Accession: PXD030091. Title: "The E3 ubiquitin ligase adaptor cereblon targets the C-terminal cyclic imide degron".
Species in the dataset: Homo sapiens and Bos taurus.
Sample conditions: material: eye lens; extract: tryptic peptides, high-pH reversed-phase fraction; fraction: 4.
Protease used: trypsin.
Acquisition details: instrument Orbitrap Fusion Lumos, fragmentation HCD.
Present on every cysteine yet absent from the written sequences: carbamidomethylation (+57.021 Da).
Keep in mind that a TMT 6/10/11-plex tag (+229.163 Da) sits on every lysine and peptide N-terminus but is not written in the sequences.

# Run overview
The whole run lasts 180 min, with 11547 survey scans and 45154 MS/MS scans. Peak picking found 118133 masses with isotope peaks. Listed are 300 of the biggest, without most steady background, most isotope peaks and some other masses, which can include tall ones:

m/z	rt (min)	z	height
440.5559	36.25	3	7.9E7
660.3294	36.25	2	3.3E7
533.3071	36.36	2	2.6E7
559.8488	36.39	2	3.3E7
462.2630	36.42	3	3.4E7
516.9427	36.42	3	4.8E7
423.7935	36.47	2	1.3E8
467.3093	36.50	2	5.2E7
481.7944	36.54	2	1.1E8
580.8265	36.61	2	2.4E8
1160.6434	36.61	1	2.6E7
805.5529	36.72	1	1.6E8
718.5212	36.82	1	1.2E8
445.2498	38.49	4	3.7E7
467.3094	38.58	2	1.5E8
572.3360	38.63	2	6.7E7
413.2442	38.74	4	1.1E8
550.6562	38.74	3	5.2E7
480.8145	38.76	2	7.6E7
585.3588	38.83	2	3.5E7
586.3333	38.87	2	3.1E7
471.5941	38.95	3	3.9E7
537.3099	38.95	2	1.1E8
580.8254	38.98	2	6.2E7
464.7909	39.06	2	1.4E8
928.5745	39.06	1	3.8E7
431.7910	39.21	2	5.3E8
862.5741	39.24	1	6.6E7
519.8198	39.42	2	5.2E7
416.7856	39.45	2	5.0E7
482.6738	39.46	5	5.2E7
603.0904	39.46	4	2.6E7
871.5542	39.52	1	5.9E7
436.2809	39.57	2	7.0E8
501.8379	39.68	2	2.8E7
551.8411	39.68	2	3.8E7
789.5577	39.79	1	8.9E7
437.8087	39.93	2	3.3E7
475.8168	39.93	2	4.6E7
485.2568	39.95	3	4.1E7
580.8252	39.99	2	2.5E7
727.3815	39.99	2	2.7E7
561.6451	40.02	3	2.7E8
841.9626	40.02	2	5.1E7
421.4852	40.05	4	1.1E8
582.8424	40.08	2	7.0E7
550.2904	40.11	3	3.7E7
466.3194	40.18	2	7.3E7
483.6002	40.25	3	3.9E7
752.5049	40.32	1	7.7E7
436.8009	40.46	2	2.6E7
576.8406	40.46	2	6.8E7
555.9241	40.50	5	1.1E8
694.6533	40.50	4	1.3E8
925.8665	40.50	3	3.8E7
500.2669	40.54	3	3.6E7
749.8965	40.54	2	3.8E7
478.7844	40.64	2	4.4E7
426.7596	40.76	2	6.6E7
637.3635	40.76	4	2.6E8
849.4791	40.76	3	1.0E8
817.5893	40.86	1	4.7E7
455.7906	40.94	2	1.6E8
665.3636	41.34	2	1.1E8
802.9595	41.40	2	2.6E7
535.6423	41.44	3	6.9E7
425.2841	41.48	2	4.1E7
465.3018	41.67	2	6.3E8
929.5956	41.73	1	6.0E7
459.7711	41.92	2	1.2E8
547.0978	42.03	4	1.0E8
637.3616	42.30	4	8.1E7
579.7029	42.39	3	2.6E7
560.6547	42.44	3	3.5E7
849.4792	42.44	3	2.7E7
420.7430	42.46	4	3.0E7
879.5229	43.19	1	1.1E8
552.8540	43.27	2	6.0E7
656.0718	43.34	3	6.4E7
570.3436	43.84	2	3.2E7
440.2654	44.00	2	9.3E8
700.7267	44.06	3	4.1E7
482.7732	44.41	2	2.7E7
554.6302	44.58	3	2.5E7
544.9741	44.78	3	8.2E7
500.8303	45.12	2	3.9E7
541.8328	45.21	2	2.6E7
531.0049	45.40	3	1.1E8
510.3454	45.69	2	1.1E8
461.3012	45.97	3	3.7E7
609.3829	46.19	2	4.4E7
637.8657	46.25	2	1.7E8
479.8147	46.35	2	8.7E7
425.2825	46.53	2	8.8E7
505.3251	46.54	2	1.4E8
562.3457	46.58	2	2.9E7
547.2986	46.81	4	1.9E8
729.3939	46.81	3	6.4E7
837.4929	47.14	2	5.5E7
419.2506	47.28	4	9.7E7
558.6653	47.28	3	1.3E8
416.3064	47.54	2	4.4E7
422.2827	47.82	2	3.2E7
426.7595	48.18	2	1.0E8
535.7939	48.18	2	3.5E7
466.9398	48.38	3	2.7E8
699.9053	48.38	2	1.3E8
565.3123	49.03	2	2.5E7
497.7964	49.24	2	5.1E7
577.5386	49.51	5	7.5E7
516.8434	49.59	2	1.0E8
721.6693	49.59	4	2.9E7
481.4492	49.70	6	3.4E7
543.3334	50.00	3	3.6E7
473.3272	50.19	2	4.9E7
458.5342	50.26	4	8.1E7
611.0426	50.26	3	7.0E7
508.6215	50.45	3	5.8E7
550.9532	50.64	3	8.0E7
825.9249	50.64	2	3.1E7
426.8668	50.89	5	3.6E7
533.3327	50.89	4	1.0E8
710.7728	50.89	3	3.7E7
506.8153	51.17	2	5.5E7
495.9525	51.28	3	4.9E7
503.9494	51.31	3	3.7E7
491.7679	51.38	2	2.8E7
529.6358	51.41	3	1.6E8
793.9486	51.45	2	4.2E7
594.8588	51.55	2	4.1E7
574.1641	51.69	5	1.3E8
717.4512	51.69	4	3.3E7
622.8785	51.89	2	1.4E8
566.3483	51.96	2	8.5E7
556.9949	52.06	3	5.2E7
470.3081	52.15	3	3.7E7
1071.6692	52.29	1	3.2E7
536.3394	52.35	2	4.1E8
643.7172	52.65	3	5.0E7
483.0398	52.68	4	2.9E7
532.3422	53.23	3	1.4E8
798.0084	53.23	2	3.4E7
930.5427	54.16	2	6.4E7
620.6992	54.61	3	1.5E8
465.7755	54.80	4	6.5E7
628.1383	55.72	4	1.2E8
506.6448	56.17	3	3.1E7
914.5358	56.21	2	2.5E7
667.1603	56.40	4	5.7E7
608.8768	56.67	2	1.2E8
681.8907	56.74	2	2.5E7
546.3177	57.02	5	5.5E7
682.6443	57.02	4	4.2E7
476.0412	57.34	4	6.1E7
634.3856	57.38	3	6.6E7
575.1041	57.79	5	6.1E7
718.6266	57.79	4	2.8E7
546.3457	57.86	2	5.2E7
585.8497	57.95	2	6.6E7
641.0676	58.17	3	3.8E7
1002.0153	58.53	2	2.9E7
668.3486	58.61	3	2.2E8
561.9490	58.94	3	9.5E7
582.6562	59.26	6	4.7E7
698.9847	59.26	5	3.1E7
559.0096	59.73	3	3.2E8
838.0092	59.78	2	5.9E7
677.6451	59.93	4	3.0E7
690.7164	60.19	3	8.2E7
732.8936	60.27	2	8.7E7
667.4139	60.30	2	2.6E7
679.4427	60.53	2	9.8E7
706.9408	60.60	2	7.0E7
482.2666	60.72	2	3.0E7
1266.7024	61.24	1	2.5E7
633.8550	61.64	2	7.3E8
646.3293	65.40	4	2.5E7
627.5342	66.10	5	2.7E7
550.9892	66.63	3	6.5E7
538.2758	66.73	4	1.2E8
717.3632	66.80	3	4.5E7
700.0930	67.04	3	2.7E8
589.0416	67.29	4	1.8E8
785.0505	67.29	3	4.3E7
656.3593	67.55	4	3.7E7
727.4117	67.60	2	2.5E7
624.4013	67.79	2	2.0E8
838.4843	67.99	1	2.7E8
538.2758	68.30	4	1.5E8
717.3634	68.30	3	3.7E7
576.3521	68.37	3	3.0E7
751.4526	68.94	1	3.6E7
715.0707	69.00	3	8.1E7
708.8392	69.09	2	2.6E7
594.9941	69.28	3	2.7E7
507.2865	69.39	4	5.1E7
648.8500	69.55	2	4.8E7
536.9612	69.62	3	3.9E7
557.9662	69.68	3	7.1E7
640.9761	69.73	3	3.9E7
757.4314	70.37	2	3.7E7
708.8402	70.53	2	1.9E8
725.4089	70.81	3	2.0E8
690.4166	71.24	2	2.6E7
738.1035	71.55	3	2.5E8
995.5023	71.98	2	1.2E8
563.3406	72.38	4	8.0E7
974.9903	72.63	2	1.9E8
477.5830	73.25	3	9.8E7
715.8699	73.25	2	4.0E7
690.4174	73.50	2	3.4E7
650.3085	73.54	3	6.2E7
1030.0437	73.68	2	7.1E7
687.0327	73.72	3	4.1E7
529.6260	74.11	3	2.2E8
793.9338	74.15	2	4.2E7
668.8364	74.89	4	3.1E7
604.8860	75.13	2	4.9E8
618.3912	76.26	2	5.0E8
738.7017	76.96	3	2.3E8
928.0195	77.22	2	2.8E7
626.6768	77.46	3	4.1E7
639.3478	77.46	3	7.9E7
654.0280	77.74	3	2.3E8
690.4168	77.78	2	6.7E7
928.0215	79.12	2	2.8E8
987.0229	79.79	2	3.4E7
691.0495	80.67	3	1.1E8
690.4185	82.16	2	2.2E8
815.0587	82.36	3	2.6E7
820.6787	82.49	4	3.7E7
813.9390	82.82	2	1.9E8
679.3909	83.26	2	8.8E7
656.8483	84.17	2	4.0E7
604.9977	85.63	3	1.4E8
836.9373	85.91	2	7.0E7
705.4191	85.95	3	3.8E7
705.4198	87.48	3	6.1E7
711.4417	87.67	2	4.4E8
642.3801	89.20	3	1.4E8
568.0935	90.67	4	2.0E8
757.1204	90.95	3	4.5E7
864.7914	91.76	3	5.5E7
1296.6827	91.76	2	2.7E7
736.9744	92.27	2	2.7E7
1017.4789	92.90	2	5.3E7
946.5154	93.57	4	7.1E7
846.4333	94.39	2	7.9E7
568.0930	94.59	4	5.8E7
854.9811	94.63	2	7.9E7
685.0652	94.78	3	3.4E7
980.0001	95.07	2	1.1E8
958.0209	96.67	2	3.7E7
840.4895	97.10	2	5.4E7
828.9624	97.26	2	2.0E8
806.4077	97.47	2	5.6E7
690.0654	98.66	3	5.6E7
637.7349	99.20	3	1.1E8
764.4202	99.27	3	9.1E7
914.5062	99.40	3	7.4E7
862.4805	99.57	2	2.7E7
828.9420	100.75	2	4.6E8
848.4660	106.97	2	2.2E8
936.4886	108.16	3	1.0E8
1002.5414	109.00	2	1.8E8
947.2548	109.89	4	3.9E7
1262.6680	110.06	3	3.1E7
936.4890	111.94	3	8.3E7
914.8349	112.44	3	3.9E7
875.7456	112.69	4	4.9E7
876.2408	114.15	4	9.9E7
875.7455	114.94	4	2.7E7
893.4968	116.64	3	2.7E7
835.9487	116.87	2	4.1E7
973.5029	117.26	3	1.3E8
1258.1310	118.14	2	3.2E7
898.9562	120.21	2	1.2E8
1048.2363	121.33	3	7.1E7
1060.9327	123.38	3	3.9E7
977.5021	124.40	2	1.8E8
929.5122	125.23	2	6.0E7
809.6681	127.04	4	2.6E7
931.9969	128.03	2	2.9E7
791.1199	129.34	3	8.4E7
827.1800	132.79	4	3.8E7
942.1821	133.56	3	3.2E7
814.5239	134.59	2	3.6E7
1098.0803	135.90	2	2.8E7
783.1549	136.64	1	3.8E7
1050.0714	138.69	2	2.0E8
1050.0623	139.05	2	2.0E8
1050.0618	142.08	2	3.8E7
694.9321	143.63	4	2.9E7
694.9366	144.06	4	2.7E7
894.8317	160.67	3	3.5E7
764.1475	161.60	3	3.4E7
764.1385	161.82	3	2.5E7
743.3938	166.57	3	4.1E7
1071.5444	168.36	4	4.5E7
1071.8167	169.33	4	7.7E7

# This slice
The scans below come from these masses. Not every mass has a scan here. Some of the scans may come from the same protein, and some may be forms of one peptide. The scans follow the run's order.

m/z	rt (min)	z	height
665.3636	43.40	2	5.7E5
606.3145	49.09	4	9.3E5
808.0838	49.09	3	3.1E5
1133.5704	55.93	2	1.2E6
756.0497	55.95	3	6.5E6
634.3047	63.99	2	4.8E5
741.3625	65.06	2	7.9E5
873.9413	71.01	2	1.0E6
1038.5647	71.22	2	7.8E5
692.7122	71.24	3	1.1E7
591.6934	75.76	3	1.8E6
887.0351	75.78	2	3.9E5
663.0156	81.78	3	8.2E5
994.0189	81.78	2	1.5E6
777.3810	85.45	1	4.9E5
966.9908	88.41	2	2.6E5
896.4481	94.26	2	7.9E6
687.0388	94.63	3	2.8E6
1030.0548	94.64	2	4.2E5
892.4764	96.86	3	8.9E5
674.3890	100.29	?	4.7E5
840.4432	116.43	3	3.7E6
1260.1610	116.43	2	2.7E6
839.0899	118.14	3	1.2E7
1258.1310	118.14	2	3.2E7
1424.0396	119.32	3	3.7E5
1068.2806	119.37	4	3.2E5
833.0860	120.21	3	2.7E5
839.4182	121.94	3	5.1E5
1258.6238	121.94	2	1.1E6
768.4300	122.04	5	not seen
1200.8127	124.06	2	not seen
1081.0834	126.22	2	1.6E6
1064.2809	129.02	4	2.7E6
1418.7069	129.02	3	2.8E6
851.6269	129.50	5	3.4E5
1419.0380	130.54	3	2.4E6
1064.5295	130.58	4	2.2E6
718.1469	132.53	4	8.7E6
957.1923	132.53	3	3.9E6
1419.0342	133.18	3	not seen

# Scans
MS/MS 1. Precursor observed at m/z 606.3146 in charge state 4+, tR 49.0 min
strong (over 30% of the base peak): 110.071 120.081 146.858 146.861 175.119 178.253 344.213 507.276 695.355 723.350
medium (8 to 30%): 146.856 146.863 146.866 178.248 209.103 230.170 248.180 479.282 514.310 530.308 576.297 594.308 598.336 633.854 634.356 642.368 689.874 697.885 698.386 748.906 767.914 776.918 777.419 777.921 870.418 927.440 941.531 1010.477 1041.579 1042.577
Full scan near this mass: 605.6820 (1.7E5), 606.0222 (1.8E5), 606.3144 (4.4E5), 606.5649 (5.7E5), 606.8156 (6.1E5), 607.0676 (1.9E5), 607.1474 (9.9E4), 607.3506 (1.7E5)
Peak annotations: 110.071 -> imm(H), 120.081 -> imm(F), 175.119 -> y1, 209.103 -> internal-AH, 230.170 -> whole tag, 344.213 -> b1, 479.282 -> y8++, 507.276 -> b2, 514.310 -> y4-NH3, 576.297 -> b3-H2O, 594.308 -> b3, 598.336 -> y10++, 633.854 -> y11++, 642.368 -> y5-NH3, 695.355 -> a4, 697.885 -> y12++, 698.386 -> y12++ isotope, 723.350 -> b4, 767.914 -> y14-H2O++, 776.918 -> y14++, 870.418 -> b5, 927.440 -> b6, 1010.477 -> b7-H2O, 1041.579 -> y9-NH3, 1042.577 -> y9-NH3 isotope
Leading candidate: NYSEFGTQAHTGQLQSIRR, very high
From: Beta-crystallin A2 (CRYBA2, P26444)

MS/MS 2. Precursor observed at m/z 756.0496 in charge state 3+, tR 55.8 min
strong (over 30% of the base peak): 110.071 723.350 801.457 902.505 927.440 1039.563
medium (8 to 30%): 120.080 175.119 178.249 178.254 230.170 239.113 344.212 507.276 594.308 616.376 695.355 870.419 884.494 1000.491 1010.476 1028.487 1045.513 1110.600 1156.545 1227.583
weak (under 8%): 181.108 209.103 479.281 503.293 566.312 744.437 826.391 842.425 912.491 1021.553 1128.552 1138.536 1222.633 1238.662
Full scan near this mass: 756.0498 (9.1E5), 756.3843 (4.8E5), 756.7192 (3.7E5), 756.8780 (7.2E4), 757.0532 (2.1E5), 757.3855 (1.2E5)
Relative to scan 1, this peptide measures about 156.10 Da lighter. The peaks in common include that scan's b1, b2, b3, b4, b5, b6 and y1.
Peak annotations: 110.071 -> imm(H), 120.080 -> imm(F), 175.119 -> y1, 181.108 -> internal-AH-CO, 209.103 -> internal-AH, 230.170 -> whole tag, 239.113 -> internal-HT, 344.212 -> b1, 479.281 -> a2, 503.293 -> y4, 507.276 -> b2, 566.312 -> a3, 594.308 -> b3, 616.376 -> y5, 695.355 -> a4, 723.350 -> b4, 744.437 -> y6, 801.457 -> y7, 842.425 -> a5, 870.419 -> b5, 884.494 -> y8-H2O, 902.505 -> y8, 927.440 -> b6, 1000.491 -> a7, 1010.476 -> b7-H2O, 1021.553 -> y9-H2O, 1028.487 -> b7, 1039.563 -> y9, 1110.600 -> y10, 1128.552 -> a8, 1138.536 -> b8-H2O, 1156.545 -> b8, 1227.583 -> b9, 1238.662 -> y11
Leading candidate: NYSEFGTQAHTGQLQSIR, very high
From: Beta-crystallin A2 (CRYBA2, P26444)

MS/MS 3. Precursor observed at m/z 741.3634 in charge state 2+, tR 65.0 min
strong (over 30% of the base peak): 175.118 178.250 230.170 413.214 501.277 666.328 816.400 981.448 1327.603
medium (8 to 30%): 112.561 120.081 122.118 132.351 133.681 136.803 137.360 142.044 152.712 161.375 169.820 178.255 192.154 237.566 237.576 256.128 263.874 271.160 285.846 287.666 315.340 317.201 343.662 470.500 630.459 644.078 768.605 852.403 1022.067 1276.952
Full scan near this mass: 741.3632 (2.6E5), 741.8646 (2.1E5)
Peak annotations: 120.081 -> imm(F), 175.118 -> y1, 230.170 -> whole tag, 256.128 -> internal-APS, 317.201 -> b1, 413.214 -> y4-NH3, 501.277 -> y5, 666.328 -> b4, 816.400 -> y7, 852.403 -> b5, 981.448 -> b6
Leading candidate: SFSDWEAPSAR, very high
From: Gamma-crystallin N (CRYGN, A0AAA9SAW0)

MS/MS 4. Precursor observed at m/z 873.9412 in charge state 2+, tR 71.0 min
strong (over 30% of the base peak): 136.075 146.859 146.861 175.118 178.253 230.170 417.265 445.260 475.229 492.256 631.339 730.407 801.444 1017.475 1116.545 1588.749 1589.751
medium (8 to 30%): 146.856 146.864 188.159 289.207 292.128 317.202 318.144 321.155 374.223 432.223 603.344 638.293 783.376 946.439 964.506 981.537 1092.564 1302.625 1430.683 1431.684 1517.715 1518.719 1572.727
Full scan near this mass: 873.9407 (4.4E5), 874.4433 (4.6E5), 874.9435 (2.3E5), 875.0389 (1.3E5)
Peak annotations: 136.075 -> imm(Y), 175.118 -> y1, 230.170 -> whole tag, 289.207 -> a1, 292.128 -> internal-YQ, 317.202 -> b1, 318.144 -> internal-YPG, 321.155 -> y2-NH3, 374.223 -> b2, 417.265 -> a3, 445.260 -> b3, 475.229 -> y4-NH3, 492.256 -> y4, 603.344 -> a4, 631.339 -> b4, 638.293 -> y5-NH3, 730.407 -> b5, 783.376 -> y6, 801.444 -> b6, 946.439 -> y7, 964.506 -> b7, 1017.475 -> y8, 1092.564 -> b8, 1116.545 -> y9, 1302.625 -> y10, 1430.683 -> y12, 1431.684 -> y12 isotope
Leading candidate: SGAWVAYQYPGYR, very high
From: Beta-crystallin A2 (CRYBA2, P26444)

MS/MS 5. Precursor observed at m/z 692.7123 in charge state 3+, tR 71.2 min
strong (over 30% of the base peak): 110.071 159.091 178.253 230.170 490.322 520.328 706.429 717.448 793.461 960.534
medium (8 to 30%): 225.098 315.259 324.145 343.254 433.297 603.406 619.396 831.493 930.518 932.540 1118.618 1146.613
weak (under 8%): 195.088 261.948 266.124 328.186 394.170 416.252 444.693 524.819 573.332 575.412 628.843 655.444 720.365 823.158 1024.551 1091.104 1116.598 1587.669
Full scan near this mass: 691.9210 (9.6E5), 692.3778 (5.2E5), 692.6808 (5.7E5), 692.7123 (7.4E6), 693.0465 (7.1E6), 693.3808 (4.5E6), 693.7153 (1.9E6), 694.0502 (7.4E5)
Peak annotations: 110.071 -> imm(H), 159.091 -> imm(W), 225.098 -> internal-HS, 230.170 -> whole tag, 315.259 -> a1, 324.145 -> internal-WH, 343.254 -> b1, 433.297 -> y2, 490.322 -> b2, 520.328 -> y3, 575.412 -> a3, 603.406 -> b3, 619.396 -> y4, 706.429 -> y5, 717.448 -> b4, 720.365 -> b10-H2O++, 793.461 -> y6, 831.493 -> b5, 930.518 -> y7, 932.540 -> a6, 960.534 -> b6, 1116.598 -> y8, 1118.618 -> a7, 1146.613 -> b7
Leading candidate: IFINNEWHSSVSGK, very high
From: Aldehyde dehydrogenase 1A1 (ALDH1A1, P48644)

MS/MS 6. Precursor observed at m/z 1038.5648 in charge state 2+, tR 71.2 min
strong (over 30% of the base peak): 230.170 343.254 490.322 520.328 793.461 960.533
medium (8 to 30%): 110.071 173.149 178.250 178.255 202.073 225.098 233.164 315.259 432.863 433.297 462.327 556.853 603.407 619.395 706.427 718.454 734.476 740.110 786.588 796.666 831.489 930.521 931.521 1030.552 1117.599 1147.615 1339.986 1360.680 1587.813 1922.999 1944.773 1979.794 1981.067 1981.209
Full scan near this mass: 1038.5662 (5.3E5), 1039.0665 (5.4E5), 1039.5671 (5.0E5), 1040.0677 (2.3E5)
The same neutral mass as scan 5, in a different charge state and at about the same time. The peaks in common include scan 5's b5, b6, y2, y3, y4, y5, y6 and y7.
Peak annotations: 110.071 -> imm(H), 225.098 -> internal-HS, 230.170 -> whole tag, 315.259 -> a1, 343.254 -> b1, 433.297 -> y2, 462.327 -> a2, 490.322 -> b2, 520.328 -> y3, 603.407 -> b3, 619.395 -> y4, 706.427 -> y5, 793.461 -> y6, 831.489 -> b5, 930.521 -> y7, 960.533 -> b6
Leading candidate: IFINNEWHSSVSGK, very high
From: Aldehyde dehydrogenase 1A1 (ALDH1A1, P48644)

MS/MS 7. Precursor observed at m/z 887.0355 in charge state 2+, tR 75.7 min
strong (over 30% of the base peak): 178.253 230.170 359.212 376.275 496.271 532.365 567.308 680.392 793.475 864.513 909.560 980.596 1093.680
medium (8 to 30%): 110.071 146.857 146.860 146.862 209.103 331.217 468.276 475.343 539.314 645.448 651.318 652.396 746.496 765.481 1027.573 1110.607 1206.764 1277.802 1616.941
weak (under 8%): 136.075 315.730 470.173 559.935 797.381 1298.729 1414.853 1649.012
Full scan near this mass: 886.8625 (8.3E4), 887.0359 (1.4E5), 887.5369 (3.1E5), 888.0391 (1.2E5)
Peak annotations: 110.071 -> imm(H), 136.075 -> imm(Y), 209.103 -> internal-HA, 230.170 -> whole tag, 331.217 -> a1, 359.212 -> b1, 376.275 -> y1, 468.276 -> a2, 475.343 -> y2, 496.271 -> b2, 532.365 -> y3, 539.314 -> a3, 567.308 -> b3, 645.448 -> y4, 652.396 -> a4, 680.392 -> b4, 746.496 -> y5, 765.481 -> a5, 793.475 -> b5, 864.513 -> b6, 909.560 -> y6, 980.596 -> y7, 1027.573 -> b7, 1093.680 -> y8, 1110.607 -> b8-H2O, 1206.764 -> y9, 1277.802 -> y10, 1298.729 -> b10, 1414.853 -> y11
Leading candidate: EHALLAYTLGVK, very high
From: Elongation factor 1-alpha 1 (EEF1A1, P68103) (or a close relative)

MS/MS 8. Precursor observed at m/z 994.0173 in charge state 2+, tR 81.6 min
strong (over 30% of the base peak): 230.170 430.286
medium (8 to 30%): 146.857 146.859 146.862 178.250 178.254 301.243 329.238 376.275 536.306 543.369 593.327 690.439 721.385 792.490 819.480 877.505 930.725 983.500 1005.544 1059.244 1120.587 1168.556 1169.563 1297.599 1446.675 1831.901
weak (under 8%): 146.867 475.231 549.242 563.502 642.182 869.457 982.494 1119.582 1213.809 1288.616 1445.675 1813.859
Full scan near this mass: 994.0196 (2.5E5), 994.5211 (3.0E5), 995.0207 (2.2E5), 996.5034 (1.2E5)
Peak annotations: 230.170 -> whole tag, 301.243 -> a1, 329.238 -> b1, 376.275 -> y1, 430.286 -> b2, 536.306 -> y2, 543.369 -> b3, 593.327 -> y3, 690.439 -> b4, 721.385 -> y4, 819.480 -> b5, 982.494 -> y6, 1005.544 -> b7, 1119.582 -> b8, 1120.587 -> b8 isotope, 1168.556 -> y8, 1297.599 -> y9
Leading candidate: VTLFEGENFQGCK, very high
From: Beta-crystallin A2 (CRYBA2, P26444)

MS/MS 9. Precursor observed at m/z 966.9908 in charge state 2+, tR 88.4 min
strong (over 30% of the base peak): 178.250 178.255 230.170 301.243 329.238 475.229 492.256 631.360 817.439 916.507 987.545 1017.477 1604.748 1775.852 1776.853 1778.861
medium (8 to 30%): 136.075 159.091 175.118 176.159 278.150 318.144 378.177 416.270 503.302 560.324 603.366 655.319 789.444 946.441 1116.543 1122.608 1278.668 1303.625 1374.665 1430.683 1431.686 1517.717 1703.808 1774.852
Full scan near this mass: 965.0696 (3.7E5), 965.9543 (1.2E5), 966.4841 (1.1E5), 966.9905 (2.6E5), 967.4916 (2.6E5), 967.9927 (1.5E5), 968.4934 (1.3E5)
Compared with scan 4, this peptide measures about 186.10 Da heavier. Recurring here: scan 4's y1, y4, y7, y8, y9 and y12. Shifted by that mass: that scan's b1 to 503.302 (b3 here), b2 to 560.324 (b4 here), b3 to 631.360 (b5 here), b4 to 817.439 (b6 here), b5 to 916.507 (b7 here).
Peak annotations: 136.075 -> imm(Y), 159.091 -> imm(W), 175.118 -> y1, 230.170 -> whole tag, 301.243 -> a1, 318.144 -> internal-YPG, 329.238 -> b1, 378.177 -> y3-NH3, 416.270 -> b2, 475.229 -> y4-NH3, 492.256 -> y4, 503.302 -> b3, 560.324 -> b4, 603.366 -> a5, 631.360 -> b5, 655.319 -> y5, 789.444 -> a6, 817.439 -> b6, 916.507 -> b7, 946.441 -> y7, 987.545 -> b8, 1017.477 -> y8, 1116.543 -> y9, 1278.668 -> b10, 1430.683 -> y12, 1431.686 -> y12 isotope, 1517.717 -> y13, 1604.748 -> y14
Leading candidate: VSSGAWVAYQYPGYR, very high
From: Beta-crystallin A2 (CRYBA2, P26444)

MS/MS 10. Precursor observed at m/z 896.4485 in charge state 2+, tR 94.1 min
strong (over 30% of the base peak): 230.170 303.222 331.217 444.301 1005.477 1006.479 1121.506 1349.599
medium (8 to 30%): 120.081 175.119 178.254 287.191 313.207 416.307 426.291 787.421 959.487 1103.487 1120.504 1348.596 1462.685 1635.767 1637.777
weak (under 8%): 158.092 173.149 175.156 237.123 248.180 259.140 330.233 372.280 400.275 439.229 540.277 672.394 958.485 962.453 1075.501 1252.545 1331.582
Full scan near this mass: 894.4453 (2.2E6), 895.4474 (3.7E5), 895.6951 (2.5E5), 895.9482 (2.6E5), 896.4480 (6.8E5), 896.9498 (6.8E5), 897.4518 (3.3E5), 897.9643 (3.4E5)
Peak annotations: 120.081 -> imm(F), 158.092 -> y1-NH3, 175.119 -> y1, 230.170 -> whole tag, 259.140 -> y2-NH3, 303.222 -> a1, 331.217 -> b1, 416.307 -> a2, 426.291 -> b2-H2O, 439.229 -> y3, 444.301 -> b2, 540.277 -> y4, 672.394 -> b4, 787.421 -> b5, 958.485 -> b7, 1005.477 -> y8, 1103.487 -> y9-NH3, 1120.504 -> y9, 1331.582 -> y11-NH3, 1348.596 -> y11
Leading candidate: TIPMDGNFFTYTR, very high
From: Aldehyde dehydrogenase 1A1 (ALDH1A1, P48644)

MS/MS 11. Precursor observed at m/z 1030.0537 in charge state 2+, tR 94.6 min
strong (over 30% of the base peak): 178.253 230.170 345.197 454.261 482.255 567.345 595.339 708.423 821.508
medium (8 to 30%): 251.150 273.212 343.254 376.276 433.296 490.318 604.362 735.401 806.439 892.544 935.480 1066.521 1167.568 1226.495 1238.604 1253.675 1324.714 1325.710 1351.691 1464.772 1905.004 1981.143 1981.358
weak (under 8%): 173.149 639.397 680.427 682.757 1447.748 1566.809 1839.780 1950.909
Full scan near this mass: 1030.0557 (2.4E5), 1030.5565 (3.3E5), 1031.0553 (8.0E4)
Peak annotations: 230.170 -> whole tag, 251.150 -> internal-HL, 345.197 -> b1, 376.276 -> y1, 433.296 -> y2, 454.261 -> a2, 482.255 -> b2, 490.318 -> y3, 567.345 -> a3, 595.339 -> b3, 604.362 -> y4, 680.427 -> a4, 708.423 -> b4, 735.401 -> y5, 806.439 -> y6, 821.508 -> b5, 892.544 -> b6, 935.480 -> y7, 1066.521 -> y8, 1167.568 -> y9, 1238.604 -> y10, 1253.675 -> b9, 1324.714 -> b10, 1325.710 -> b10 isotope, 1351.691 -> y11, 1447.748 -> y12-NH3, 1464.772 -> y12
Leading candidate: DHLLLATMEAMNGGK, very high
From: Aldehyde dehydrogenase 1A1 (ALDH1A1, P48644)

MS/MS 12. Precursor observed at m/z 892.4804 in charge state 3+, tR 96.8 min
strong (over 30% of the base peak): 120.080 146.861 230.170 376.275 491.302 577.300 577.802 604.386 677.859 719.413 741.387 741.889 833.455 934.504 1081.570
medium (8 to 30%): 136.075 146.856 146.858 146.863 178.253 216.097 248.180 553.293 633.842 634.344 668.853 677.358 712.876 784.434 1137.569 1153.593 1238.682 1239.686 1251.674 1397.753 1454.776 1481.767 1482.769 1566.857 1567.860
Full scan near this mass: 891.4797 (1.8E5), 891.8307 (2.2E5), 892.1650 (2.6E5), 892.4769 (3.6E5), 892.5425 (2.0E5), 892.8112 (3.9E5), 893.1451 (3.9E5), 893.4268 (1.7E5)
Peak annotations: 120.080 -> imm(F), 136.075 -> imm(Y), 216.097 -> internal-NT, 230.170 -> whole tag, 376.275 -> y1, 491.302 -> y2, 577.300 -> b8++, 577.802 -> b8++ isotope, 604.386 -> y3, 633.842 -> b9++, 634.344 -> b9++ isotope, 677.358 -> b10++, 712.876 -> b11++, 719.413 -> y4, 741.387 -> b12++, 741.889 -> b12++ isotope, 833.455 -> y5, 934.504 -> y6, 1081.570 -> y7, 1153.593 -> b8, 1251.674 -> y9, 1481.767 -> b12, 1482.769 -> b12 isotope
Leading candidate: RANNTFYGLSAGIFTNDIDK, very high
From: Aldehyde dehydrogenase 1A1 (ALDH1A1, P48644)

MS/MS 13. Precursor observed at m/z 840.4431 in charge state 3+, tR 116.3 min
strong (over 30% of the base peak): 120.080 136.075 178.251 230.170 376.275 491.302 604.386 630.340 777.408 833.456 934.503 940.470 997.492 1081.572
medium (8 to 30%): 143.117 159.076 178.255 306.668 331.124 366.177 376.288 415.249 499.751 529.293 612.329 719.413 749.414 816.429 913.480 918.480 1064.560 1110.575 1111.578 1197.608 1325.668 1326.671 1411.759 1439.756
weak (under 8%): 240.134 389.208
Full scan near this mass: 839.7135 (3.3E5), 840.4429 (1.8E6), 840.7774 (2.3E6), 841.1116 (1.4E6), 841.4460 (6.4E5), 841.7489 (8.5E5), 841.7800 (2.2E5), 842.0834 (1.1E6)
Against scan 12, the neutral mass is about 156.11 Da lighter. The peaks in common include scan 12's y1, y2, y3, y4, y5, y6 and y7. Shifted by that mass: scan 12's b8 to 997.492 (b7 here), b12 to 1325.668 (b11 here).
Peak annotations: 120.080 -> imm(F), 136.075 -> imm(Y), 159.076 -> internal-SA, 230.170 -> whole tag, 331.124 -> internal-TND, 376.275 -> y1, 415.249 -> b2, 491.302 -> y2, 529.293 -> b3, 604.386 -> y3, 612.329 -> b4-H2O, 630.340 -> b4, 719.413 -> y4, 749.414 -> a5, 777.408 -> b5, 816.429 -> y5-NH3, 833.456 -> y5, 934.503 -> y6, 940.470 -> b6, 997.492 -> b7, 1081.572 -> y7, 1110.575 -> b8, 1111.578 -> b8 isotope, 1197.608 -> b9, 1325.668 -> b11, 1326.671 -> b11 isotope
Leading candidate: ANNTFYGLSAGIFTNDIDK, very high
From: Aldehyde dehydrogenase 1A1 (ALDH1A1, P48644)

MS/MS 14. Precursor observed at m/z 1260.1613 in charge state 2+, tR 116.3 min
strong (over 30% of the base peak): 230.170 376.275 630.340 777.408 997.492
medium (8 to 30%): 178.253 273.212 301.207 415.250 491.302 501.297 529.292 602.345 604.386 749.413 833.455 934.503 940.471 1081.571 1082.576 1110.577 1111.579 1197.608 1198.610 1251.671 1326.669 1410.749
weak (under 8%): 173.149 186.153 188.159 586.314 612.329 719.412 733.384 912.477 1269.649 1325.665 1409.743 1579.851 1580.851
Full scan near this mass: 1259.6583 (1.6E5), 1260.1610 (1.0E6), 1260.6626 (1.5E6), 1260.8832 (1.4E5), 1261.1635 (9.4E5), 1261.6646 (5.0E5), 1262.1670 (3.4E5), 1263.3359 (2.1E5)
Same neutral mass as scan 13, at another charge and at about the same time. Recurring here: that scan's b11, y1, y2, y3, y4, y5, y6 and y7.
Peak annotations: 230.170 -> whole tag, 273.212 -> a1, 301.207 -> b1, 376.275 -> y1, 415.250 -> b2, 491.302 -> y2, 501.297 -> a3, 529.292 -> b3, 602.345 -> a4, 604.386 -> y3, 612.329 -> b4-H2O, 630.340 -> b4, 719.412 -> y4, 749.413 -> a5, 777.408 -> b5, 833.455 -> y5, 912.477 -> a6, 934.503 -> y6, 940.471 -> b6, 997.492 -> b7, 1081.571 -> y7, 1082.576 -> a8, 1110.577 -> b8, 1111.579 -> b8 isotope, 1197.608 -> b9, 1198.610 -> b9 isotope, 1251.671 -> y9, 1325.665 -> b11, 1409.743 -> y11, 1410.749 -> y11 isotope, 1579.851 -> y13, 1580.851 -> y13 isotope
Leading candidate: ANNTFYGLSAGIFTNDIDK, very high
From: Aldehyde dehydrogenase 1A1 (ALDH1A1, P48644)

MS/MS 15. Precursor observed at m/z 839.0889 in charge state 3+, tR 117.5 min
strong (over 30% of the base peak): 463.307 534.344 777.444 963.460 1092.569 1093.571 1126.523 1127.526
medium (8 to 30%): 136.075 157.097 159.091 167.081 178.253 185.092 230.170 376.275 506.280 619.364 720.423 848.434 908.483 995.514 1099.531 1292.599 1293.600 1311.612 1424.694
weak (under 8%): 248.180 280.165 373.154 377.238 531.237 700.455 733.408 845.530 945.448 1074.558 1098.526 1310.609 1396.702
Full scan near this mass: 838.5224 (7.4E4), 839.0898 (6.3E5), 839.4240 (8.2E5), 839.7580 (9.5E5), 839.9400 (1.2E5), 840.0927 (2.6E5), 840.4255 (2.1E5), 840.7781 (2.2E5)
Peak annotations: 136.075 -> imm(Y), 157.097 -> internal-PS-CO, 159.091 -> imm(W), 167.081 -> internal-PS-H2O, 185.092 -> internal-PS, 230.170 -> whole tag, 373.154 -> internal-PSMG, 376.275 -> y1, 377.238 -> b1, 463.307 -> y2, 506.280 -> b2, 534.344 -> y3, 619.364 -> b3, 720.423 -> y4, 733.408 -> b4, 777.444 -> y5, 848.434 -> b5, 908.483 -> y6, 945.448 -> b6-H2O, 963.460 -> b6, 995.514 -> y7, 1074.558 -> y8-H2O, 1092.569 -> y8, 1093.571 -> y8 isotope, 1098.526 -> a7, 1099.531 -> a7 isotope, 1126.523 -> b7, 1127.526 -> b7 isotope, 1292.599 -> b9-H2O, 1310.609 -> b9, 1311.612 -> b9 isotope
Leading candidate: FELNDDYPSLPSMGWASK, very high
From: Beta-crystallin A2 (CRYBA2, P26444)

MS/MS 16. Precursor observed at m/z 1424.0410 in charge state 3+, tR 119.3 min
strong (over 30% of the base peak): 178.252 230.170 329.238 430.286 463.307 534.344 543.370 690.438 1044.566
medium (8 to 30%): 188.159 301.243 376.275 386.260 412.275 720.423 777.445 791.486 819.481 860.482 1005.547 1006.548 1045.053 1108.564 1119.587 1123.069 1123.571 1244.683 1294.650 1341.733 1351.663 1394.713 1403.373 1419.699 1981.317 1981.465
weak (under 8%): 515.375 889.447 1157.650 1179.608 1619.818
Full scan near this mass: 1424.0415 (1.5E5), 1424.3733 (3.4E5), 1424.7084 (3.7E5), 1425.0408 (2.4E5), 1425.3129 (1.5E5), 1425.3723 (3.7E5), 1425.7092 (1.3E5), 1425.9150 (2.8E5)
Compared with scan 15, this peptide measures about 1754.86 Da heavier. Shared peaks include that scan's y1, y2, y3, y4 and y5.
Peak annotations: 230.170 -> whole tag, 301.243 -> a1, 329.238 -> b1, 376.275 -> y1, 412.275 -> b2-H2O, 430.286 -> b2, 463.307 -> y2, 515.375 -> a3, 534.344 -> y3, 543.370 -> b3, 690.438 -> b4, 720.423 -> y4, 777.445 -> y5, 791.486 -> a5, 819.481 -> b5, 860.482 -> y6-CH4SO, 1005.547 -> b7, 1006.548 -> b7 isotope, 1044.566 -> y8-CH4SO, 1108.564 -> y8, 1119.587 -> b8, 1123.069 -> b15++, 1123.571 -> b15++ isotope, 1157.650 -> y9-CH4SO, 1179.608 -> b16++, 1244.683 -> y10-CH4SO, 1341.733 -> y11-CH4SO, 1351.663 -> b19++, 1394.713 -> b10, 1619.818 -> y13-CH4SO
Leading candidate: VTLFEGENFQGCKFELNDDYPSLPSM[+15.9949]GWASK, very high
From: Beta-crystallin A2 (CRYBA2, P26444)

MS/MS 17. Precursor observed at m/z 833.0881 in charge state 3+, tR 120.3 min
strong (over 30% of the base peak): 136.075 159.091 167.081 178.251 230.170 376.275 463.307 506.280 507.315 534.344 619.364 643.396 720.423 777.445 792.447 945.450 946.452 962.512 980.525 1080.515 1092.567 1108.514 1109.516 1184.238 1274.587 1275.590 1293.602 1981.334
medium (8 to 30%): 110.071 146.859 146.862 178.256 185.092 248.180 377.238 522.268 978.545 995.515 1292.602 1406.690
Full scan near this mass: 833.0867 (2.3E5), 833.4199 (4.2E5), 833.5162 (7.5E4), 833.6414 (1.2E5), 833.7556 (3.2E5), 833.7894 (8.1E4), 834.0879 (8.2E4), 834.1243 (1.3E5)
Peak annotations: 136.075 -> imm(Y), 159.091 -> imm(W), 167.081 -> internal-PS-H2O, 185.092 -> internal-PS, 230.170 -> whole tag, 376.275 -> y1, 377.238 -> b1, 463.307 -> y2, 506.280 -> b2, 534.344 -> y3, 619.364 -> b3, 720.423 -> y4, 777.445 -> y5, 945.450 -> b6, 946.452 -> b6 isotope, 995.515 -> y7, 1080.515 -> a7, 1092.567 -> y8, 1108.514 -> b7, 1109.516 -> b7 isotope, 1274.587 -> b9-H2O, 1275.590 -> b9-H2O isotope, 1292.602 -> b9, 1293.602 -> b9 isotope
Leading candidate: FELND[-18.0106]DYPSLPSMGWASK, low / FELNDD[-18.0106]YPSLPSMGWASK, low
The site of the modification is ambiguous.
From: Beta-crystallin A2 (CRYBA2, P26444)

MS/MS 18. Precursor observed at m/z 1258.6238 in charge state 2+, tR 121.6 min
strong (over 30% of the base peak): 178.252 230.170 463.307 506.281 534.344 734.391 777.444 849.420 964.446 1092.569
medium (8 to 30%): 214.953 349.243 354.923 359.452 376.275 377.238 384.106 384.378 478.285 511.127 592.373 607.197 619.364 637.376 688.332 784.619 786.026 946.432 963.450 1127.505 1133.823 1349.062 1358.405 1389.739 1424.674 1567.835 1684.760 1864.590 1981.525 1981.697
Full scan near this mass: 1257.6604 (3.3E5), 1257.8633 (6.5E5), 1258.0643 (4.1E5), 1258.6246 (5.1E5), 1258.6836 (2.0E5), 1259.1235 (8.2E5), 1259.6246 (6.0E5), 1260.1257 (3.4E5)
Compared with scan 15, the neutral mass is about 0.99 Da heavier. Shared peaks include scan 15's b1, b2, b3, y1, y2, y3, y5 and y8. Shifted by that mass: scan 15's b4 to 734.391, b5 to 849.420, b6 to 964.446, b7 to 1127.505.
Peak annotations: 230.170 -> whole tag, 349.243 -> a1, 376.275 -> y1, 377.238 -> b1, 463.307 -> y2, 478.285 -> a2, 506.281 -> b2, 534.344 -> y3, 619.364 -> b3, 734.391 -> b4, 777.444 -> y5, 849.420 -> b5, 946.432 -> b6-H2O, 964.446 -> b6, 1092.569 -> y8, 1127.505 -> b7, 1389.739 -> y11, 1424.674 -> b10
Leading candidate: FELN[+0.9840]DDYPSLPSMGWASK, very high
From: Beta-crystallin A2 (CRYBA2, P26444)

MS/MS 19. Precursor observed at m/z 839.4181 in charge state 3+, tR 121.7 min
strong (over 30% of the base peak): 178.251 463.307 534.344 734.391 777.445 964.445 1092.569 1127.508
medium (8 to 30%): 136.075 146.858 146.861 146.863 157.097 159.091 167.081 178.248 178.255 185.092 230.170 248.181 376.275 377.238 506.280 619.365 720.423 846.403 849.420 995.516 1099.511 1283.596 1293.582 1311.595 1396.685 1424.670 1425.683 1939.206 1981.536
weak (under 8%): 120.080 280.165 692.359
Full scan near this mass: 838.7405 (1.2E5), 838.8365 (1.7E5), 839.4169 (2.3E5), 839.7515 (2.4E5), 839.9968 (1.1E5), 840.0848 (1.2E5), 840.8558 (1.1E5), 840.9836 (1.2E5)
Same neutral mass as scan 18, in a different charge state and at about the same time. Recurring here: that scan's b6, b7, b10, y1, y2, y3, y5 and y8.
Peak annotations: 120.080 -> imm(F), 136.075 -> imm(Y), 157.097 -> internal-PS-CO, 159.091 -> imm(W), 167.081 -> internal-PS-H2O, 185.092 -> internal-PS, 230.170 -> whole tag, 376.275 -> y1, 377.238 -> b1, 463.307 -> y2, 506.280 -> b2, 534.344 -> y3, 619.365 -> b3, 720.423 -> y4, 734.391 -> b4, 777.445 -> y5, 849.420 -> b5, 964.445 -> b6, 995.516 -> y7, 1092.569 -> y8, 1099.511 -> a7, 1127.508 -> b7, 1283.596 -> a9, 1293.582 -> b9-H2O, 1311.595 -> b9, 1396.685 -> a10, 1424.670 -> b10, 1425.683 -> b10 isotope
Leading candidate: FELN[+0.9840]DDYPSLPSMGWASK, very high
From: Beta-crystallin A2 (CRYBA2, P26444)

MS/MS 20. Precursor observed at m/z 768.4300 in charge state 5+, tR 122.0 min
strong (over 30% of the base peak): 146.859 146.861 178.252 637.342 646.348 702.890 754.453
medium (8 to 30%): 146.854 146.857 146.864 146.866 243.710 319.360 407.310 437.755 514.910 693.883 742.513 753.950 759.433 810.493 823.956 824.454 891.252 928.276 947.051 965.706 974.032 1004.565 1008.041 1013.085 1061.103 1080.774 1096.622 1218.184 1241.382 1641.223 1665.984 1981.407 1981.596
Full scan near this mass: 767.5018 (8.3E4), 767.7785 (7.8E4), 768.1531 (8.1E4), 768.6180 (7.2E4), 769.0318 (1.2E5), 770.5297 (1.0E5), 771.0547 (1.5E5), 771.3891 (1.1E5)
Peak annotations: 437.755 -> b4++, 637.342 -> b9-H2O++, 646.348 -> b9++, 693.883 -> b10-H2O++, 702.890 -> b10++, 742.513 -> y4, 753.950 -> y11++, 754.453 -> y11++ isotope, 759.433 -> b11++, 810.493 -> y12++, 823.956 -> b12++, 824.454 -> b12++ isotope, 947.051 -> y14++, 1004.565 -> y15++, 1061.103 -> y16++, 1096.622 -> y17++
Leading candidate: KDGN[+0.9840]ASGTTLLEALDCILPPTRPTDKPLR, low
From: Elongation factor 1-alpha 1 (EEF1A1, P68103) (or a close relative), if the peptide is right

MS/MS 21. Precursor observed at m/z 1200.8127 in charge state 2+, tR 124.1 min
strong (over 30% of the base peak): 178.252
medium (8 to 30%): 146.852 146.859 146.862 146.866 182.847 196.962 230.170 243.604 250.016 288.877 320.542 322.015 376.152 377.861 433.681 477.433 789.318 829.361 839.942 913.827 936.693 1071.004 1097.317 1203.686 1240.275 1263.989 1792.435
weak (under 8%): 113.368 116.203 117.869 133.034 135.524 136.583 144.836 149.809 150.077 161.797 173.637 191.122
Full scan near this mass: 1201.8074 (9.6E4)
Peak annotations: -
Leading candidate: no peptide assigned

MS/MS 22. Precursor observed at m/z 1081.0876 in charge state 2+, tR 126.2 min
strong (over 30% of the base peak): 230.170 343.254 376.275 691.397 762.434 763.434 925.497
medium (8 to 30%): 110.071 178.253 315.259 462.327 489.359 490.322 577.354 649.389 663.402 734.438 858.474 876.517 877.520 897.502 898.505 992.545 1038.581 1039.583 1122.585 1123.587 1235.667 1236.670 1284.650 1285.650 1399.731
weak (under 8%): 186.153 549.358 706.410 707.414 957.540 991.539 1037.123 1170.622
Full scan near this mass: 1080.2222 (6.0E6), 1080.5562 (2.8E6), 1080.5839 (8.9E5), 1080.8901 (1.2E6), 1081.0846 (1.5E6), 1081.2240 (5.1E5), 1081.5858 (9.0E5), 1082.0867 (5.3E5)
Peak annotations: 230.170 -> whole tag, 315.259 -> a1, 343.254 -> b1, 376.275 -> y1, 462.327 -> a2, 489.359 -> y2, 490.322 -> b2, 549.358 -> a3, 577.354 -> b3, 649.389 -> y3, 663.402 -> a4, 691.397 -> b4, 706.410 -> y4, 707.414 -> y4 isotope, 734.438 -> a5, 762.434 -> b5, 763.434 -> y5, 876.517 -> y6, 877.520 -> y6 isotope, 897.502 -> a6, 898.505 -> a6 isotope, 925.497 -> b6, 991.539 -> y7, 992.545 -> y7 isotope, 1038.581 -> b7, 1039.583 -> b7 isotope, 1122.585 -> y8, 1123.587 -> y8 isotope, 1235.667 -> y9, 1236.670 -> y9 isotope, 1284.650 -> b9, 1285.650 -> b9 isotope
Leading candidate: LFSNAYLMDLGGCIK selected as M+1, very high
From: Aldehyde dehydrogenase 1A1 (ALDH1A1, P48644)

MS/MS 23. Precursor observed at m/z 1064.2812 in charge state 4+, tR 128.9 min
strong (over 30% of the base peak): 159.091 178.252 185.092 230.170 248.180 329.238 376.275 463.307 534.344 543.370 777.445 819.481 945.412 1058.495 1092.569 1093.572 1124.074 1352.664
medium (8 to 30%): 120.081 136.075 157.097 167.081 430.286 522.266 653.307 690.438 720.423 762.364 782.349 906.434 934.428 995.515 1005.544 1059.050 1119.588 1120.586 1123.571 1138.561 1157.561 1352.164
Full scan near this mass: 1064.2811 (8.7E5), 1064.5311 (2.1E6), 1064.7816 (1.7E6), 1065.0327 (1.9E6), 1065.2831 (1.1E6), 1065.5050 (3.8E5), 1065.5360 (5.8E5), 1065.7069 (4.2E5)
Compared with scan 16, the neutral mass is about 16.01 Da lighter. The peaks in common include that scan's b5, b7, b8, y1, y2, y3, y4 and y5. Moved by the same mass: that scan's y8 to 1092.569.
Peak annotations: 120.081 -> imm(F), 136.075 -> imm(Y), 157.097 -> internal-PS-CO, 159.091 -> imm(W), 167.081 -> internal-PS-H2O, 185.092 -> internal-PS, 230.170 -> whole tag, 329.238 -> b1, 376.275 -> y1, 430.286 -> b2, 463.307 -> y2, 534.344 -> y3, 543.370 -> b3, 690.438 -> b4, 720.423 -> y4, 777.445 -> y5, 819.481 -> b5, 995.515 -> y7, 1005.544 -> b7, 1092.569 -> y8, 1093.572 -> y8 isotope, 1119.588 -> b8, 1120.586 -> b8 isotope
Leading candidate: VTLFEGENFQGCKFELNDDYPSLPSMGWASK, high
From: Beta-crystallin A2 (CRYBA2, P26444)

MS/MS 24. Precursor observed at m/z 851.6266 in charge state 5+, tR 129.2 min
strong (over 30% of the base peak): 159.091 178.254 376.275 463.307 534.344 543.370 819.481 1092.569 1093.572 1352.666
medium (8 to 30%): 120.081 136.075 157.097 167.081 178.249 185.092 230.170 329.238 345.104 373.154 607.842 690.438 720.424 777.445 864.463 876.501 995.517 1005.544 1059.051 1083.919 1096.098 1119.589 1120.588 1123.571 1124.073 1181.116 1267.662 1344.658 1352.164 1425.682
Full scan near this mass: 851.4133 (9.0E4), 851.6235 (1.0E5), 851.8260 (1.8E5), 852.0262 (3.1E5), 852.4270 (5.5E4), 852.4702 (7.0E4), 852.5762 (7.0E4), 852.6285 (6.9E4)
The same neutral mass as scan 23, in a different charge state and at about the same time. Shared peaks include that scan's b8, y1, y2, y3, y4, y5, y7 and y8.
Peak annotations: 120.081 -> imm(F), 136.075 -> imm(Y), 157.097 -> internal-PS-CO, 159.091 -> imm(W), 167.081 -> internal-PS-H2O, 185.092 -> internal-PS, 230.170 -> whole tag, 329.238 -> b1, 345.104 -> internal-NDD, 373.154 -> internal-PSMG, 376.275 -> y1, 463.307 -> y2, 534.344 -> y3, 543.370 -> b3, 690.438 -> b4, 720.424 -> y4, 777.445 -> y5, 819.481 -> b5, 876.501 -> b6, 995.517 -> y7, 1005.544 -> b7, 1092.569 -> y8, 1093.572 -> y8 isotope, 1119.589 -> b8, 1120.588 -> b8 isotope
Leading candidate: VTLFEGENFQGCKFELNDDYPSLPSMGWASK, high
From: Beta-crystallin A2 (CRYBA2, P26444)

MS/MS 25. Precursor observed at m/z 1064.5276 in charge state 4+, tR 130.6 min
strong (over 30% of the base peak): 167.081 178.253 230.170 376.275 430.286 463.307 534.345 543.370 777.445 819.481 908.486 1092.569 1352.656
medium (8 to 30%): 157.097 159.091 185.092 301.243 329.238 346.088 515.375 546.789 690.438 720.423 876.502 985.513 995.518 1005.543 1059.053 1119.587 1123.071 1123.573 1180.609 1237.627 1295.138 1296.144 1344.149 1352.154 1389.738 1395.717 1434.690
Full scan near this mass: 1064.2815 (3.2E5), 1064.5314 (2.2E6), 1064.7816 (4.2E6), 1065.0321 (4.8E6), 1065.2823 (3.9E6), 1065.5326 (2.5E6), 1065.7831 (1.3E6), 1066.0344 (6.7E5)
Compared with scan 24, the neutral mass is about 0.98 Da heavier. Shared peaks include scan 24's b8, y1, y2, y3, y4, y5, y7 and y8.
Peak annotations: 157.097 -> internal-PS-CO, 159.091 -> imm(W), 167.081 -> internal-PS-H2O, 185.092 -> internal-PS, 230.170 -> whole tag, 301.243 -> a1, 329.238 -> b1, 376.275 -> y1, 430.286 -> b2, 463.307 -> y2, 515.375 -> a3, 534.345 -> y3, 543.370 -> b3, 546.789 -> y8++, 690.438 -> b4, 720.423 -> y4, 777.445 -> y5, 819.481 -> b5, 876.502 -> b6, 908.486 -> y6, 985.513 -> b13++, 995.518 -> y7, 1005.543 -> b7, 1092.569 -> y8, 1119.587 -> b8, 1123.573 -> b15++, 1352.154 -> b19++, 1389.738 -> y11
Leading candidate: VTLFEGENFQ[+0.9840]GCKFELNDDYPSLPSMGWASK, high
From: Beta-crystallin A2 (CRYBA2, P26444)

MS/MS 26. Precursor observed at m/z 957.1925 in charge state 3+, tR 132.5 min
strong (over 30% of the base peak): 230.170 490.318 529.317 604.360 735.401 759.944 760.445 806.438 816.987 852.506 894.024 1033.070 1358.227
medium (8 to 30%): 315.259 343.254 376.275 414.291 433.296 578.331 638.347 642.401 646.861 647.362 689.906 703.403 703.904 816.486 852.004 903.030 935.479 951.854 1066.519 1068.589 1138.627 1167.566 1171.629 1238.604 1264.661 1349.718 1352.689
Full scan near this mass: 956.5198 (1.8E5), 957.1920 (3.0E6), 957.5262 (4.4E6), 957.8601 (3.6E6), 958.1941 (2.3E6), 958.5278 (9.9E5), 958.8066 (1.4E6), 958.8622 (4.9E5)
Compared with scan 11, this peptide measures about 810.46 Da heavier. Recurring here: scan 11's y3, y4, y5, y6, y7, y8, y9 and y10.
Peak annotations: 230.170 -> whole tag, 315.259 -> a1, 343.254 -> b1, 376.275 -> y1, 414.291 -> b2, 433.296 -> y2, 490.318 -> y3, 529.317 -> b3, 578.331 -> b8++, 604.360 -> y4, 638.347 -> b9-NH3++, 642.401 -> b4, 646.861 -> b9++, 647.362 -> b9++ isotope, 703.403 -> b10++, 703.904 -> b10++ isotope, 735.401 -> y5, 759.944 -> b11++, 760.445 -> b11++ isotope, 806.438 -> y6, 816.486 -> b12++, 816.987 -> b12++ isotope, 852.004 -> b13++, 852.506 -> b13++ isotope, 935.479 -> y7, 1066.519 -> y8, 1138.627 -> b8-NH3, 1167.566 -> y9, 1238.604 -> y10
Leading candidate: LADLIERDHLLLATMEAMNGGK, very high
From: Aldehyde dehydrogenase 1A1 (ALDH1A1, P48644)

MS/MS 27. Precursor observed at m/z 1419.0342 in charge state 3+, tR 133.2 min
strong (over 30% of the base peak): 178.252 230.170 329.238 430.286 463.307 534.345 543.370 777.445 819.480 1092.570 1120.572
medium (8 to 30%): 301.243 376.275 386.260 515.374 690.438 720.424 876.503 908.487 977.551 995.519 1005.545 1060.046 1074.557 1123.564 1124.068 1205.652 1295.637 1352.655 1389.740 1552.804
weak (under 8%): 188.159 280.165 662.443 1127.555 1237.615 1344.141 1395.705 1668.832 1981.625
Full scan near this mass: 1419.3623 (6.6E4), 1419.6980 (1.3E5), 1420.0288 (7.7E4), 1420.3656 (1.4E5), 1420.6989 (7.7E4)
The same neutral mass as scan 25, at another charge, but 3 min later. A modification may sit on another residue here, which would move the fragments between the two sites. Recurring here: that scan's y2, y3, y4, y5, y6, y7, y8 and y11.
Peak annotations: 230.170 -> whole tag, 301.243 -> a1, 329.238 -> b1, 376.275 -> y1, 430.286 -> b2, 463.307 -> y2, 515.374 -> a3, 534.345 -> y3, 543.370 -> b3, 662.443 -> a4, 690.438 -> b4, 720.424 -> y4, 777.445 -> y5, 819.480 -> b5, 876.503 -> b6, 908.487 -> y6, 977.551 -> a7, 995.519 -> y7, 1005.545 -> b7, 1074.557 -> y8-H2O, 1092.570 -> y8, 1120.572 -> b8, 1123.564 -> b15++, 1124.068 -> b15++ isotope, 1205.652 -> y9, 1389.740 -> y11, 1395.705 -> b10, 1552.804 -> y12
Leading candidate: VTLFEGEN[+0.9840]FQGCKFELNDDYPSLPSMGWASK, high
From: Beta-crystallin A2 (CRYBA2, P26444)

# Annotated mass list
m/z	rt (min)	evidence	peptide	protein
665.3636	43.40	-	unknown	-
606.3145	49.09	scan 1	NYSEFGTQAHTGQLQSIRR	CRYBA2
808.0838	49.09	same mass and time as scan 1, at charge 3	NYSEFGTQAHTGQLQSIRR	CRYBA2
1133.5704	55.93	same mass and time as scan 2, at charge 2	NYSEFGTQAHTGQLQSIR	CRYBA2
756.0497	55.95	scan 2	NYSEFGTQAHTGQLQSIR	CRYBA2
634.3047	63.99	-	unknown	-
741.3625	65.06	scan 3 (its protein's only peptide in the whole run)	SFSDWEAPSAR	CRYGN (rests on one peptide)
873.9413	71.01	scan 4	SGAWVAYQYPGYR	CRYBA2
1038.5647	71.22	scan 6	IFINNEWHSSVSGK	ALDH1A1
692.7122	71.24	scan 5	IFINNEWHSSVSGK	ALDH1A1
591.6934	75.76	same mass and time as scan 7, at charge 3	EHALLAYTLGVK	EEF1A1 (or a close relative)
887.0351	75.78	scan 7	EHALLAYTLGVK	EEF1A1 (or a close relative)
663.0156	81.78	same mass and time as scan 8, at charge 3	VTLFEGENFQGCK	CRYBA2
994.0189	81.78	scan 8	VTLFEGENFQGCK	CRYBA2
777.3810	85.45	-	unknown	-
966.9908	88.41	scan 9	VSSGAWVAYQYPGYR	CRYBA2
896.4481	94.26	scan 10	TIPMDGNFFTYTR	ALDH1A1
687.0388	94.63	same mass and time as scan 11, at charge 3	DHLLLATMEAMNGGK	ALDH1A1
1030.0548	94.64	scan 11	DHLLLATMEAMNGGK	ALDH1A1
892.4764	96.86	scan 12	RANNTFYGLSAGIFTNDIDK	ALDH1A1
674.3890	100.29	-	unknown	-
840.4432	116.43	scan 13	ANNTFYGLSAGIFTNDIDK	ALDH1A1
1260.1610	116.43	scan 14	ANNTFYGLSAGIFTNDIDK	ALDH1A1
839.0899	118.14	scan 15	FELNDDYPSLPSMGWASK	CRYBA2
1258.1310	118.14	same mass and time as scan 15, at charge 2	FELNDDYPSLPSMGWASK	CRYBA2
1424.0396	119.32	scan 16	VTLFEGENFQGCKFELNDDYPSLPSM[+15.9949]GWASK	CRYBA2
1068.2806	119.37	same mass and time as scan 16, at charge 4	VTLFEGENFQGCKFELNDDYPSLPSM[+15.9949]GWASK	CRYBA2
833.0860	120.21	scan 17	FELND[-18.0106]DYPSLPSMGWASK (site uncertain)	CRYBA2
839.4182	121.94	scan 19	FELN[+0.9840]DDYPSLPSMGWASK	CRYBA2
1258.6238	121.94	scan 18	FELN[+0.9840]DDYPSLPSMGWASK	CRYBA2
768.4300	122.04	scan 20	KDGN[+0.9840]ASGTTLLEALDCILPPTRPTDKPLR (only a guess)	EEF1A1 (or a close relative), if the peptide is right
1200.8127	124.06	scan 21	unknown	-
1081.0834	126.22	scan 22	LFSNAYLMDLGGCIK selected as M+1	ALDH1A1
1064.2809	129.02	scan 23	VTLFEGENFQGCKFELNDDYPSLPSMGWASK	CRYBA2
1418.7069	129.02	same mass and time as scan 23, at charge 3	VTLFEGENFQGCKFELNDDYPSLPSMGWASK	CRYBA2
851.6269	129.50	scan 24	VTLFEGENFQGCKFELNDDYPSLPSMGWASK	CRYBA2
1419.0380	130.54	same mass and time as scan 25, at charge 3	VTLFEGENFQ[+0.9840]GCKFELNDDYPSLPSMGWASK	CRYBA2
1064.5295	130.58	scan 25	VTLFEGENFQ[+0.9840]GCKFELNDDYPSLPSMGWASK	CRYBA2
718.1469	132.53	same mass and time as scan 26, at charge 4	LADLIERDHLLLATMEAMNGGK	ALDH1A1
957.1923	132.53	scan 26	LADLIERDHLLLATMEAMNGGK	ALDH1A1
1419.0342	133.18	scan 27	VTLFEGEN[+0.9840]FQGCKFELNDDYPSLPSMGWASK	CRYBA2

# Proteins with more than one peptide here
- Scans 1, 2, 4, 8, 9, 15, 16, 17, 18, 19, 23, 24, 25 and 27: 7 peptides of Beta-crystallin A2 (CRYBA2, P26444). These scans cover residues 108-138, 145-159 and 176-194 of its 197 residues.
- Scans 5, 6, 10, 11, 12, 13, 14, 22 and 26: 7 peptides of Aldehyde dehydrogenase 1A1 (ALDH1A1, P48644). These scans cover residues 23-36, 92-128, 144-156 and 420-439 of its 501 residues.